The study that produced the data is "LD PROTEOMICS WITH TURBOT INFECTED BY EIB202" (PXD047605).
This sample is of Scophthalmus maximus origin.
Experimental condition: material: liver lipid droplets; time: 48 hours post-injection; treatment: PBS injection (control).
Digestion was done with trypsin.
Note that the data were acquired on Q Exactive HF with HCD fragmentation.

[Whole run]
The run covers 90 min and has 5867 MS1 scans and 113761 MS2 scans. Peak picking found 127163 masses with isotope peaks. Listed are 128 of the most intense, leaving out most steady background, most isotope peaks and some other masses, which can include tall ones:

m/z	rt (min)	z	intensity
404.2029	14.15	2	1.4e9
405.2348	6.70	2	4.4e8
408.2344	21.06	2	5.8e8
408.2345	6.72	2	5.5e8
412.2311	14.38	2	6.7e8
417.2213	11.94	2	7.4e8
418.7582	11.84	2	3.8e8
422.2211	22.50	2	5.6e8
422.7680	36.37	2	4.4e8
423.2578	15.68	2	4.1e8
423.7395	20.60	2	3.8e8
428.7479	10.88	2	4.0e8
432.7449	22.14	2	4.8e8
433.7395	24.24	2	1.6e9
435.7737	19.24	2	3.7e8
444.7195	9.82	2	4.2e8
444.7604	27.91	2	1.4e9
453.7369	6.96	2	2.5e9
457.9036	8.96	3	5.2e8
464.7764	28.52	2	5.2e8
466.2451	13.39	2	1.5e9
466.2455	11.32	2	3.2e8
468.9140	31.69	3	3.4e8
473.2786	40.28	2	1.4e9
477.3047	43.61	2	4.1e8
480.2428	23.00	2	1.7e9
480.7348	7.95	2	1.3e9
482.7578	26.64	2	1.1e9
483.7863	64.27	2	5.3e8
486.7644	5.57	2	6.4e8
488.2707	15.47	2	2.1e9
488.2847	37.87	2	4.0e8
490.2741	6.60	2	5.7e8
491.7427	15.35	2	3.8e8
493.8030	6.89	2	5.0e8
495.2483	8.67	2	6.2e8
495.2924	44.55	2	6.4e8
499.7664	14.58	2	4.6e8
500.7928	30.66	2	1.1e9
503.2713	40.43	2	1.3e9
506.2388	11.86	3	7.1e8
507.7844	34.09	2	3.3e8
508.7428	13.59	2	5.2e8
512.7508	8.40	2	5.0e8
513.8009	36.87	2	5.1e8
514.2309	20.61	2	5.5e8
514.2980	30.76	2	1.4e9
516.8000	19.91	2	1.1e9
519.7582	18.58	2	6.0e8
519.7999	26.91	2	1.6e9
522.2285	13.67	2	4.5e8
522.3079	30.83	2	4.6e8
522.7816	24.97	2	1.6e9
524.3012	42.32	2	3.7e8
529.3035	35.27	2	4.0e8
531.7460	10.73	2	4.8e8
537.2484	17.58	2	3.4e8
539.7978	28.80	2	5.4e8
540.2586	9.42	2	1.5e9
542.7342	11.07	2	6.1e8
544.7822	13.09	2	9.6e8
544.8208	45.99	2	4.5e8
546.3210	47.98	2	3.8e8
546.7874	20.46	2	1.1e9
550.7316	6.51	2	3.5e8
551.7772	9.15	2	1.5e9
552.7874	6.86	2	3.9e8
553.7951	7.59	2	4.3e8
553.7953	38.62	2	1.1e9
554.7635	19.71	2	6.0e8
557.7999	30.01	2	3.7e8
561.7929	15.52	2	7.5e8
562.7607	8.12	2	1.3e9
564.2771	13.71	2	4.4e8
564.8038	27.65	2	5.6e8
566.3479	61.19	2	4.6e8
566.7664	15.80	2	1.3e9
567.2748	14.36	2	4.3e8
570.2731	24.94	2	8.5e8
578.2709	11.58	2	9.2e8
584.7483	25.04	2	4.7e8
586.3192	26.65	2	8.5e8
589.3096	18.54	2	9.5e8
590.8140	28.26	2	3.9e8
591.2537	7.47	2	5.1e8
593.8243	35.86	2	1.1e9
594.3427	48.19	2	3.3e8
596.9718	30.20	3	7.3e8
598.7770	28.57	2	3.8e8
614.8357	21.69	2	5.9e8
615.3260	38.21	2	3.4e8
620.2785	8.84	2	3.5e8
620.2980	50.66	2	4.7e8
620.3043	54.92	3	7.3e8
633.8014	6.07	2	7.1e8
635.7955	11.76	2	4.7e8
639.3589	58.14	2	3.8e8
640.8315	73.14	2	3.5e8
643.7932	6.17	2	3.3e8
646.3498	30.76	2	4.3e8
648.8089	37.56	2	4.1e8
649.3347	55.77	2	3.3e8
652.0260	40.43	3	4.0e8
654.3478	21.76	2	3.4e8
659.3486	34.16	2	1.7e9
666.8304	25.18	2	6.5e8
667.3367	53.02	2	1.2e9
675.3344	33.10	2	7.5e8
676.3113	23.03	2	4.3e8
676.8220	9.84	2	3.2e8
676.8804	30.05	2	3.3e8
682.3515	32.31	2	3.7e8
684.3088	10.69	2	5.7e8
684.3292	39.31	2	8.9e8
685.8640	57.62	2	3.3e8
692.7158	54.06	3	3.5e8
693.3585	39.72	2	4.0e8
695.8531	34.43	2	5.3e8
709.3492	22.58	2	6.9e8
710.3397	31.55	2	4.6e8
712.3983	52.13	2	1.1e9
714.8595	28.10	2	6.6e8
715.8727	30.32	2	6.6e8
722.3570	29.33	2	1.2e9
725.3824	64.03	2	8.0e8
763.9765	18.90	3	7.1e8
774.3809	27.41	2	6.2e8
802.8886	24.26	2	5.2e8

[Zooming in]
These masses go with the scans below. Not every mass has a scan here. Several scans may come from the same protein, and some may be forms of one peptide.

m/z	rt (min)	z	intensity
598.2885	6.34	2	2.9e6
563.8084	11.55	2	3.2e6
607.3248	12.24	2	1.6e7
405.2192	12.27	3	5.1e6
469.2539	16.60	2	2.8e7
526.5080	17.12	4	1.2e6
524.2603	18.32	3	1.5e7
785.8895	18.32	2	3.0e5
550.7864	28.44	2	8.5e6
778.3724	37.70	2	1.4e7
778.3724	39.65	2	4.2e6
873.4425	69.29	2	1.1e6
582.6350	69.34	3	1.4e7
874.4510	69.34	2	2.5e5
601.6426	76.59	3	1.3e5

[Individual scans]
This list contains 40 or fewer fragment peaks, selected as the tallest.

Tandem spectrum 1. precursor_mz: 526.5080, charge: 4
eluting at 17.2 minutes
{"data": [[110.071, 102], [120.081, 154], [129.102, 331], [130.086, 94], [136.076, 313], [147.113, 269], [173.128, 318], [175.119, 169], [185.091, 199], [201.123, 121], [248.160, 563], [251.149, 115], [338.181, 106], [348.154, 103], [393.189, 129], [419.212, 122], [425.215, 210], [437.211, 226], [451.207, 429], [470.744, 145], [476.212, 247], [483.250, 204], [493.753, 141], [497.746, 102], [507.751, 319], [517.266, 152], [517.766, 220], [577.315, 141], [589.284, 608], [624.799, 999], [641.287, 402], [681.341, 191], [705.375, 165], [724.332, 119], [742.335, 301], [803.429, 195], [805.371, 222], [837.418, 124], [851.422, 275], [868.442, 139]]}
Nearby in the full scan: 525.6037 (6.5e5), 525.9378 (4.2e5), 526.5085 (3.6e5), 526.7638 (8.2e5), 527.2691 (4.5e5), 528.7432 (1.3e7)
Peptide candidates: {"RHEM[+15.9949]PPHIYAITDTSYR": 0.99}
Matched peaks: 175.119 y1, 338.181 y2, 425.215 y3, 641.287 y5, 742.335 y6, 451.207 b7++, 507.751 b8++, 589.284 b9++, 393.189 b9+++, 624.799 b10++, 681.341 b11++, 419.212 y7-H2O++, 251.149 internal HI, 110.071 Imm-H, 136.076 Imm-Y

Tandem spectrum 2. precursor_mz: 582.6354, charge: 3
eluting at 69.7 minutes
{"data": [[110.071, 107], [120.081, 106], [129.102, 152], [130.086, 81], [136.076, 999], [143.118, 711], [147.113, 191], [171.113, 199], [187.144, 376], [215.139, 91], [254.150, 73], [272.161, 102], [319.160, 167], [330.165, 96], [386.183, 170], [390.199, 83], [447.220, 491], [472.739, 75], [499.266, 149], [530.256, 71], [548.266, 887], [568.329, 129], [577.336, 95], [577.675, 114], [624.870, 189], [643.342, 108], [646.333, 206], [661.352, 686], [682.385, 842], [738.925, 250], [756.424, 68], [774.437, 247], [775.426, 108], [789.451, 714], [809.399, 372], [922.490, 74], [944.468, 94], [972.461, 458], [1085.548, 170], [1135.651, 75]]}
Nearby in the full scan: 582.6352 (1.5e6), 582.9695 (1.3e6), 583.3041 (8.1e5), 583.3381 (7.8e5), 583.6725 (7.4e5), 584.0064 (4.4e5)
Peptide candidates: {"TFHIFYYLLTGAGDK": 0.99}
Matched peaks: 147.113 y1, 319.160 y3, 390.199 y4, 447.220 y5, 548.266 y6, 661.352 y7, 774.437 y8, 386.183 b3, 499.266 b4, 646.333 b5, 809.399 b6, 972.461 b7, 1085.548 b8, 129.102 y1-H2O, 130.086 y1-NH3, 530.256 y6-H2O, 643.342 y7-H2O, 756.424 y8-H2O, 944.468 a7, 187.144 internal LT-CO, 215.139 internal LT, 254.150 internal LTG-H2O, 272.161 internal LTG, 110.071 Imm-H, 120.081 Imm-F, 136.076 Imm-Y

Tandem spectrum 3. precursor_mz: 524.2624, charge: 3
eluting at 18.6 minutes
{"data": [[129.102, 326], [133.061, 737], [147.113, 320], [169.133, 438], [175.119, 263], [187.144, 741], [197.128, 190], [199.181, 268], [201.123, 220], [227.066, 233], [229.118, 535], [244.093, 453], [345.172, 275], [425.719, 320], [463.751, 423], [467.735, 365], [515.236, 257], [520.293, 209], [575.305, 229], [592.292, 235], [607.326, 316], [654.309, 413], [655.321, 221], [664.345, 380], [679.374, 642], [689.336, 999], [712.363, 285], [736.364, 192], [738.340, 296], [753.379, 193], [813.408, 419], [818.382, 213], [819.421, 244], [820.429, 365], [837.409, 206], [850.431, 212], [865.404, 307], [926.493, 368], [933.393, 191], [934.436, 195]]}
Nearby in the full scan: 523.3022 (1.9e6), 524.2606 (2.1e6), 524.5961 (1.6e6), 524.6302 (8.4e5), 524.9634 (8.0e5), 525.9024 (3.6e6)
Peptide candidates: {"DQNSSILTHGELEK": 0.99}
Matched peaks: 147.113 y1, 575.305 y5, 712.363 y6, 813.408 y7, 926.493 y8, 463.751 y8++, 520.293 y9++, 607.326 y11++, 664.345 y12++, 244.093 b2, 129.102 y1-H2O, 227.066 b2-NH3

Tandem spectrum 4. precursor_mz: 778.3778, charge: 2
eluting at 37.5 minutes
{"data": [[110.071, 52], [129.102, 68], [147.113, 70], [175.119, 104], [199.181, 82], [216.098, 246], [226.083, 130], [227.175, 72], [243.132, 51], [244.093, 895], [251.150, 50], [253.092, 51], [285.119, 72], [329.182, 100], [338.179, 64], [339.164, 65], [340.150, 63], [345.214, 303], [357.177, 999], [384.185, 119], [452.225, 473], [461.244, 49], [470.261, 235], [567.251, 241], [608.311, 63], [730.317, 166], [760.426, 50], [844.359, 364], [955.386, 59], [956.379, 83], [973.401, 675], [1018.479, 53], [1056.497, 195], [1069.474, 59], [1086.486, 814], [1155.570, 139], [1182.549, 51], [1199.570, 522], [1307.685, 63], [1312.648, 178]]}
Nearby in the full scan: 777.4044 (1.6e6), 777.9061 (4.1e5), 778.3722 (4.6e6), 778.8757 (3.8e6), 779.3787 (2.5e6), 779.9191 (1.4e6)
Peptide candidates: {"NELLLENYN[+0.9840]NYR": 0.95}
Matched peaks: 175.119 y1, 338.179 y2, 452.225 y3, 567.251 y4, 730.317 y5, 844.359 y6, 973.401 y7, 1086.486 y8, 1199.570 y9, 1312.648 y10, 244.093 b2, 357.177 b3, 470.261 b4, 955.386 y7-H2O, 956.379 y7-NH3, 1182.549 y9-NH3, 226.083 b2-H2O, 339.164 b3-H2O, 340.150 b3-NH3, 216.098 a2, 329.182 a3, 199.181 internal LL-CO, 227.175 internal LL, 243.132 internal EL

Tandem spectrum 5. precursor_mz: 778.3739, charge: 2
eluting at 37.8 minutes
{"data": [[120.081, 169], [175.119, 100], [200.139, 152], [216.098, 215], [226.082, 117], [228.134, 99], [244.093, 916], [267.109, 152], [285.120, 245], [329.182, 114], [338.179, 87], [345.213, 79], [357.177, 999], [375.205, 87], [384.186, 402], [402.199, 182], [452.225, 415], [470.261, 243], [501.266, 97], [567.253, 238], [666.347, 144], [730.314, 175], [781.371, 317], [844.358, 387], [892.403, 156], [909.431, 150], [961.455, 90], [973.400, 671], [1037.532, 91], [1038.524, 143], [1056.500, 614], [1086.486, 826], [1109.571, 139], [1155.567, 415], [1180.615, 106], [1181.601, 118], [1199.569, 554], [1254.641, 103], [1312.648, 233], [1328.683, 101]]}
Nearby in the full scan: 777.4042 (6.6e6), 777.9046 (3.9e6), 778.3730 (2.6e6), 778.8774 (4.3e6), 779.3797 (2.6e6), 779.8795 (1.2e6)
Same precursor as scan 4 and at about the same time. The peaks in common include that scan's y3, y4, y5, y6, y7, y8, y9 and y10.
Peptide candidates: {"NELLLENYN[+0.9840]NYR": 0.98}
Matched peaks: 175.119 y1, 338.179 y2, 452.225 y3, 567.253 y4, 730.314 y5, 844.358 y6, 973.400 y7, 1086.486 y8, 1199.569 y9, 1312.648 y10, 244.093 b2, 357.177 b3, 470.261 b4, 226.082 b2-H2O, 216.098 a2, 329.182 a3

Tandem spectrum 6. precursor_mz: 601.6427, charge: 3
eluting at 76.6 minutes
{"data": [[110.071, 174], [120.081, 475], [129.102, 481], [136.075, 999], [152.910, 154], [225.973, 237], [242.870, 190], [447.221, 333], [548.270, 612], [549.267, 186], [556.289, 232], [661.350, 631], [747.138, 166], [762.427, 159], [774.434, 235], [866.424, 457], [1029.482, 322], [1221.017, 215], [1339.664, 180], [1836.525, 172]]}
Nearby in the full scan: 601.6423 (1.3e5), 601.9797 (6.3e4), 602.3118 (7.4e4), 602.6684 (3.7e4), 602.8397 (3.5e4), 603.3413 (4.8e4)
Peptide candidates: {"TFH[+57.0215]IFYYLLTGAGDK": 0.25, "[+57.0215]-TFHIFYYLLTGAGDK": 0.10}
Matched peaks, taking the likeliest candidate: 447.221 y5, 548.270 y6, 661.350 y7, 774.434 y8, 556.289 b4, 866.424 b6, 1029.482 b7, 129.102 y1-H2O, 110.071 Imm-H, 120.081 Imm-F, 136.075 Imm-Y

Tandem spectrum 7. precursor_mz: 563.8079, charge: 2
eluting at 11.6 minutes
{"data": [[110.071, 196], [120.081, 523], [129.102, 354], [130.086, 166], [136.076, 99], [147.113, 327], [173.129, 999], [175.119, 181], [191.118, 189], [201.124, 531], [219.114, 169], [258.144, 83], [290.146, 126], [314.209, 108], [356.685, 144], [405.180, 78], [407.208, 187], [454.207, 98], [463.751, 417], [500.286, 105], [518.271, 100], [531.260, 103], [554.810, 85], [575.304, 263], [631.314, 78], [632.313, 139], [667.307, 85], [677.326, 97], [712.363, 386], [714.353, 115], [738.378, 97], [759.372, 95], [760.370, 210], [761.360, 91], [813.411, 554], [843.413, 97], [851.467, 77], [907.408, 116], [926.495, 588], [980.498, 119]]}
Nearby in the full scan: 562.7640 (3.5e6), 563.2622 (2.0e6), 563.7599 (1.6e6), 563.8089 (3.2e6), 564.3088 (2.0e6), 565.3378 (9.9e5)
Relative to scan 3, this peptide measures about 444.16 Da lighter. The peaks in common include scan 3's y1, y5, y6, y7, y8 and y8++.
Peptide candidates: {"SILTHGELEK": 0.99}
Matched peaks: 147.113 y1, 575.304 y5, 712.363 y6, 356.685 y6++, 813.411 y7, 407.208 y7++, 926.495 y8, 463.751 y8++, 201.124 b2, 314.209 b3, 738.378 b7, 851.467 b8, 980.498 b9, 129.102 y1-H2O, 130.086 y1-NH3, 258.144 y2-H2O, 173.129 a2, 110.071 Imm-H

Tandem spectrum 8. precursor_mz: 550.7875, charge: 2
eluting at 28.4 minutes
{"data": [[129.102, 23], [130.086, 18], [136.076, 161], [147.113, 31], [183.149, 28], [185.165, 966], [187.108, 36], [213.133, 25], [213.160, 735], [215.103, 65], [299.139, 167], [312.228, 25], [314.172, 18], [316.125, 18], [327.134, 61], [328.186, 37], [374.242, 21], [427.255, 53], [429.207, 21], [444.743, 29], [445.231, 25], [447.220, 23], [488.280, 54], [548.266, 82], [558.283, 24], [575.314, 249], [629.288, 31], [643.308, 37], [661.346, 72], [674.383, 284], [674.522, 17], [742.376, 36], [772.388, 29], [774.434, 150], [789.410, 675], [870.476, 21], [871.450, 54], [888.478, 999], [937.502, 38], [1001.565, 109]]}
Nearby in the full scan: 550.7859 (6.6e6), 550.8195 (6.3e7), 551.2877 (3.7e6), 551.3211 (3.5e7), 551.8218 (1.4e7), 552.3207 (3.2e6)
Against scan 2, the neutral mass is about 645.32 Da lighter. Recurring here: that scan's y1, y5, y6, y7 and y8. Moved by the same mass: scan 2's b7 to 327.134 (b2 here).
Peptide candidates: {"YYLLTGAGDK": 0.90}
Matched peaks: 147.113 y1, 447.220 y5, 548.266 y6, 661.346 y7, 774.434 y8, 937.502 y9, 327.134 b2, 129.102 y1-H2O, 130.086 y1-NH3, 429.207 y5-H2O, 299.139 a2, 136.076 Imm-Y

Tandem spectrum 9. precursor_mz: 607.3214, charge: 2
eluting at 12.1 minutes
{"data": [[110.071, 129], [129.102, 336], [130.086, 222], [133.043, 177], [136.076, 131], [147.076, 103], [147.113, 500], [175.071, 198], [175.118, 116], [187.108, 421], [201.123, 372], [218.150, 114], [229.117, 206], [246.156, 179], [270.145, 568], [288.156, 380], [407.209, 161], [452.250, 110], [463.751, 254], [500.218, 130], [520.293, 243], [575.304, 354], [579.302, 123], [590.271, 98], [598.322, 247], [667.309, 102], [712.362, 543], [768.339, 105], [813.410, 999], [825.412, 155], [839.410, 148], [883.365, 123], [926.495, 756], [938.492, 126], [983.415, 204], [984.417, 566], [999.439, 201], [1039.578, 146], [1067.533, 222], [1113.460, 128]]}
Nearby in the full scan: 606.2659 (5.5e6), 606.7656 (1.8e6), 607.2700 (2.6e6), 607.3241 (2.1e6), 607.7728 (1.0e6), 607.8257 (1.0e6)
Compared with scan 7, this peptide measures about 87.03 Da heavier. The peaks in common include scan 7's y1, y5, y6, y7, y7++, y8 and y8++. Moved by the same mass: scan 7's b2 to 288.156 (b3 here), b7 to 825.412 (b8 here), b8 to 938.492 (b9 here), b9 to 1067.533 (b10 here).
Peptide candidates: {"SSILTHGELEK": 0.99}
Matched peaks: 147.113 y1, 575.304 y5, 712.362 y6, 813.410 y7, 407.209 y7++, 926.495 y8, 463.751 y8++, 1039.578 y9, 520.293 y9++, 175.071 b2, 288.156 b3, 825.412 b8, 938.492 b9, 1067.533 b10, 129.102 y1-H2O, 130.086 y1-NH3, 270.145 b3-H2O, 147.076 a2, 598.322 p-H2O++, 201.123 internal SI, 110.071 Imm-H

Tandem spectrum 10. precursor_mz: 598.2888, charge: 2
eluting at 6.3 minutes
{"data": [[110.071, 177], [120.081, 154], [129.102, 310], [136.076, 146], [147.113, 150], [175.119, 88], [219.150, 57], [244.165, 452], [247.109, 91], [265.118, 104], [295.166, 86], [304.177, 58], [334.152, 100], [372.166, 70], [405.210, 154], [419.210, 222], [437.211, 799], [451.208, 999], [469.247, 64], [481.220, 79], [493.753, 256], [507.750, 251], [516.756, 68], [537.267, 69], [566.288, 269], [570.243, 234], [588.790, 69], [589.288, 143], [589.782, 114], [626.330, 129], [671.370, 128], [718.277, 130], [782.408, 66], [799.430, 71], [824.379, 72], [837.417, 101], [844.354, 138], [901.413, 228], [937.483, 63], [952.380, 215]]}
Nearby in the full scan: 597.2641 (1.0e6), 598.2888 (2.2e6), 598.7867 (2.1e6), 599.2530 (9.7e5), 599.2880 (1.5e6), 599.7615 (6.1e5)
Peptide candidates: {"RHEM[+15.9949]PPHIY": 0.95}
Matched peaks: 295.166 y2, 626.330 y5, 570.243 b4, 334.152 b5++, 901.413 b7, 451.208 b7++, 507.750 b8++, 837.417 b7-CH4SO, 566.288 p-CH4SO++, 589.288 p-H2O++, 589.782 p-NH3++, 110.071 Imm-H, 136.076 Imm-Y

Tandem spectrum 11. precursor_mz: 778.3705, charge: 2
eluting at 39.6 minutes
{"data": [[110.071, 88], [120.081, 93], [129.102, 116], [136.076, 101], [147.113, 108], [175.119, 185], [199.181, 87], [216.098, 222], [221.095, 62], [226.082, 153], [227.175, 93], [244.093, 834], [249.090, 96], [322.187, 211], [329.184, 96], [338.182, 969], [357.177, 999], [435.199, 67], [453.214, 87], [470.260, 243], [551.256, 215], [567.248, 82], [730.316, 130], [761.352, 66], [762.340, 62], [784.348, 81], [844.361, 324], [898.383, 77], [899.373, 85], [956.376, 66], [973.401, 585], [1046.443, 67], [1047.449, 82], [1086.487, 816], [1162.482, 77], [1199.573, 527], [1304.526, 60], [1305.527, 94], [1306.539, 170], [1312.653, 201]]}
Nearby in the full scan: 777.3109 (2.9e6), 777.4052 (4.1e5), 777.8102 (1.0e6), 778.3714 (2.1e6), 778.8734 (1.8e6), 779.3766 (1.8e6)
Same precursor as scan 5, but 2 min later. A modification may sit on another residue here, which would move the fragments between the two sites. Shared peaks include that scan's y2, y4, y5, y6, y7, y8, y9 and y10.
Peptide candidates: {"NELLLENYNN[+0.9840]YR": 0.95}
Matched peaks: 175.119 y1, 338.182 y2, 453.214 y3, 567.248 y4, 730.316 y5, 844.361 y6, 973.401 y7, 1086.487 y8, 1199.573 y9, 1312.653 y10, 244.093 b2, 357.177 b3, 470.260 b4, 435.199 y3-H2O, 956.376 y7-NH3, 226.082 b2-H2O, 216.098 a2, 329.184 a3, 199.181 internal LL-CO, 227.175 internal LL, 136.076 Imm-Y

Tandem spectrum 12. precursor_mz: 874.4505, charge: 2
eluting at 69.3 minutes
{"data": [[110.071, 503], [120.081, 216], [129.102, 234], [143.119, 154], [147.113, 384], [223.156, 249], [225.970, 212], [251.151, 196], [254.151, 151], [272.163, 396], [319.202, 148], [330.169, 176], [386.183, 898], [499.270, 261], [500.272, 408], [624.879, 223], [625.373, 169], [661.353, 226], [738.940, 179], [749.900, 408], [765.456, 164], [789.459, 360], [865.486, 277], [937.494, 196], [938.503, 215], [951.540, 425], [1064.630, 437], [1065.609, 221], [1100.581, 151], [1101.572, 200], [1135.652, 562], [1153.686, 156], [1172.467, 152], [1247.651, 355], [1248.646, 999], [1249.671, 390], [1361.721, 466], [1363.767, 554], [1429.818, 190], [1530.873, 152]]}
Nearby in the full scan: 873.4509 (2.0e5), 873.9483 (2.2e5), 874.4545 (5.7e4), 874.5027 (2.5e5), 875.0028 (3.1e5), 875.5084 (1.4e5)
Peptide candidates: {"TFHIFYYLLTGAGDK as its M+2 isotope": 0.85}
Matched peaks: 147.113 y1, 661.353 y7, 937.494 y9, 1100.581 y10, 1247.651 y11, 386.183 b3, 499.270 b4, 129.102 y1-H2O, 254.151 internal LTG-H2O, 272.163 internal LTG, 110.071 Imm-H, 120.081 Imm-F, 500.272 b4 isotope, 938.503 y9 isotope, 1248.646 y11 isotope

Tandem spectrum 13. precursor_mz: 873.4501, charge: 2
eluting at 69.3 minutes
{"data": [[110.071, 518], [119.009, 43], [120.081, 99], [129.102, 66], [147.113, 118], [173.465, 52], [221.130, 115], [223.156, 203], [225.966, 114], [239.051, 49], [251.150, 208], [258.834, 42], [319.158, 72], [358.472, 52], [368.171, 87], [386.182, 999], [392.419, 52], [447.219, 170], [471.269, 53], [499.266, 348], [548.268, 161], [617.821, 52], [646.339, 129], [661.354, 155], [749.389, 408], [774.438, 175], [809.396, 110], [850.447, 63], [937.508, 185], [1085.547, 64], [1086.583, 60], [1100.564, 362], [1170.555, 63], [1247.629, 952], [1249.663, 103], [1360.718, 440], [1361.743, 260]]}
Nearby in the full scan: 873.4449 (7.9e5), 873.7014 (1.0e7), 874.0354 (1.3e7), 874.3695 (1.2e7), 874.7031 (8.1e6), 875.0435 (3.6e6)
The same neutral mass as scan 2, in a different charge state and at about the same time. Shared peaks include that scan's b6, b8, y1, y3, y5, y6, y7 and y8.
Peptide candidates: {"TFHIFYYLLTGAGDK": 0.99}
Matched peaks: 147.113 y1, 319.158 y3, 447.219 y5, 548.268 y6, 661.354 y7, 774.438 y8, 937.508 y9, 1100.564 y10, 1247.629 y11, 1360.718 y12, 749.389 y13++, 386.182 b3, 499.266 b4, 646.339 b5, 809.396 b6, 1085.547 b8, 129.102 y1-H2O, 368.171 b3-H2O, 221.130 a2, 471.269 a4, 223.156 internal HI-CO, 251.150 internal HI, 110.071 Imm-H, 120.081 Imm-F

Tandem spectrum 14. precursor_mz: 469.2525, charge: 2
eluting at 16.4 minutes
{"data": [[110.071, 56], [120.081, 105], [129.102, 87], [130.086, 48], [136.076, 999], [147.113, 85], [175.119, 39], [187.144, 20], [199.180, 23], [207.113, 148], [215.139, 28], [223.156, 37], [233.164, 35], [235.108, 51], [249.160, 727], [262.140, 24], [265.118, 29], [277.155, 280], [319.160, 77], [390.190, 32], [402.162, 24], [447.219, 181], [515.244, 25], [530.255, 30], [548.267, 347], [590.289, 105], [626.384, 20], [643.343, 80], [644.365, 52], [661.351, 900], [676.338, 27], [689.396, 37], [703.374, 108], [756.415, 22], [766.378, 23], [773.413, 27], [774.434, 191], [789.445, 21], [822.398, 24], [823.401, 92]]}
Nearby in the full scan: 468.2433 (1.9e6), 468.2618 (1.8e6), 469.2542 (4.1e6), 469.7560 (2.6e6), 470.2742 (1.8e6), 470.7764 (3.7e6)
Relative to scan 8, the neutral mass is about 163.07 Da lighter. The peaks in common include scan 8's y1, y5, y6, y7 and y8.
Peptide candidates: {"YLLTGAGDK": 0.99}
Matched peaks: 147.113 y1, 262.140 y2, 319.160 y3, 447.219 y5, 548.267 y6, 661.351 y7, 774.434 y8, 277.155 b2, 129.102 y1-H2O, 130.086 y1-NH3, 530.255 y6-H2O, 643.343 y7-H2O, 249.160 a2, 187.144 internal LT-CO, 215.139 internal LT, 136.076 Imm-Y

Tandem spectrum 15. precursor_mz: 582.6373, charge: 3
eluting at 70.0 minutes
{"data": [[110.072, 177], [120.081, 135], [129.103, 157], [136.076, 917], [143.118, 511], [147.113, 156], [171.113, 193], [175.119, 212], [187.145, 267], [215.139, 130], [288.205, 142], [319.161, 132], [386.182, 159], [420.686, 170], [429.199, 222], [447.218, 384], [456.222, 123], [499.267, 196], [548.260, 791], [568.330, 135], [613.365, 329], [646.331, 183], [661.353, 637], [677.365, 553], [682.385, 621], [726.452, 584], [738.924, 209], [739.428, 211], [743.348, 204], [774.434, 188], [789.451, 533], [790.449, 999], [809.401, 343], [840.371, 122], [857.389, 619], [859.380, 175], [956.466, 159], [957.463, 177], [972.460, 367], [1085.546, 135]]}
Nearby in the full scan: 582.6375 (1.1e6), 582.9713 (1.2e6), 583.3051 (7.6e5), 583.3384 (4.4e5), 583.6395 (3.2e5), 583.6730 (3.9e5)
The same neutral mass as scan 13, at another charge. Recurring here: that scan's b6, b8, y1, y3, y5, y6, y7 and y8.
Peptide candidates: {"TFHIFYYLLTGAGDK": 0.99}
Matched peaks: 147.113 y1, 319.161 y3, 447.218 y5, 548.260 y6, 661.353 y7, 774.434 y8, 386.182 b3, 499.267 b4, 646.331 b5, 809.401 b6, 972.460 b7, 1085.546 b8, 129.103 y1-H2O, 110.072 Imm-H, 120.081 Imm-F, 136.076 Imm-Y

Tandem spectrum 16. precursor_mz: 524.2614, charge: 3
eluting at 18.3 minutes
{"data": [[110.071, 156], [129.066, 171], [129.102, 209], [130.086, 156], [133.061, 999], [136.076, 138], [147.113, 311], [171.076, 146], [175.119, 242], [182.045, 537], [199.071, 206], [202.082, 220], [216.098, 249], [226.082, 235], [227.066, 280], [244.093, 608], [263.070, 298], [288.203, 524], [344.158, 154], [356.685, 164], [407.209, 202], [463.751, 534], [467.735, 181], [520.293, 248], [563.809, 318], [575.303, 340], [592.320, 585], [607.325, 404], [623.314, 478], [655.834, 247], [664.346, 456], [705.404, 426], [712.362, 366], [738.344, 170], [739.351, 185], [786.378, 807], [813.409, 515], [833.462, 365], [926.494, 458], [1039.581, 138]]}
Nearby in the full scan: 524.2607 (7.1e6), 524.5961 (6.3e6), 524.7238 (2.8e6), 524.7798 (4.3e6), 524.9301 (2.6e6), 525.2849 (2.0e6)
The same precursor as scan 3 and at about the same time. The peaks in common include scan 3's y5, y6, y7, y8, y8++, y9++, y11++ and y12++.
Peptide candidates: {"DQNSSILTHGELEK": 0.99}
Matched peaks: 147.113 y1, 575.303 y5, 712.362 y6, 356.685 y6++, 813.409 y7, 407.209 y7++, 926.494 y8, 463.751 y8++, 1039.581 y9, 520.293 y9++, 563.809 y10++, 607.325 y11++, 664.346 y12++, 244.093 b2, 129.102 y1-H2O, 130.086 y1-NH3, 655.834 y12-NH3++, 226.082 b2-H2O, 227.066 b2-NH3, 216.098 a2, 202.082 internal NS, 110.071 Imm-H

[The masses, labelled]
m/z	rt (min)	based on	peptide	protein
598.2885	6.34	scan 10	RHEM[+15.9949]PPHIY	Myosin-9 (A0A8D2ZMV8)
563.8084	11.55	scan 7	SILTHGELEK	Myosin-9 (A0A8D2ZMV8)
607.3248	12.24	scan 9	SSILTHGELEK	Myosin-9 (A0A8D2ZMV8)
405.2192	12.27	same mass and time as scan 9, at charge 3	SSILTHGELEK	Myosin-9 (A0A8D2ZMV8)
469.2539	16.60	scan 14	YLLTGAGDK	Myosin-9 (A0A8D2ZMV8)
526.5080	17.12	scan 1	RHEM[+15.9949]PPHIYAITDTSYR	Myosin-9 (A0A8D2ZMV8)
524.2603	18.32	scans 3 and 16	DQNSSILTHGELEK	Myosin-9 (A0A8D2ZMV8)
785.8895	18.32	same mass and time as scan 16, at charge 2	DQNSSILTHGELEK	Myosin-9 (A0A8D2ZMV8)
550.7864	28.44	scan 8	YYLLTGAGDK	Myosin-9 (A0A8D2ZMV8)
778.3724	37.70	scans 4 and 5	NELLLENYN[+0.9840]NYR	Myosin-9 (A0A8D2ZMV8)
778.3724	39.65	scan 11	NELLLENYNN[+0.9840]YR	Myosin-9 (A0A8D2ZMV8)
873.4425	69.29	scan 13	TFHIFYYLLTGAGDK	Myosin-9 (A0A8D2ZMV8)
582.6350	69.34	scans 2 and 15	TFHIFYYLLTGAGDK	Myosin-9 (A0A8D2ZMV8)
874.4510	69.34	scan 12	TFHIFYYLLTGAGDK as its M+2 isotope	Myosin-9 (A0A8D2ZMV8)
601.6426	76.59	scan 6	TFH[+57.0215]IFYYLLTGAGDK (only a guess)	Myosin-9 (A0A8D2ZMV8), if the peptide is right

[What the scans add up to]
- Scans 1, 2, 3, 4, 5, 7, 8, 9, 10, 11, 12, 13, 14, 15 and 16: 9 peptides of Myosin-9 (LOC118288546, A0A8D2ZMV8). These scans cover residues 141-157, 201-214, 278-292 and 295-306 of its 1959 residues. Scan 6 may belong here too.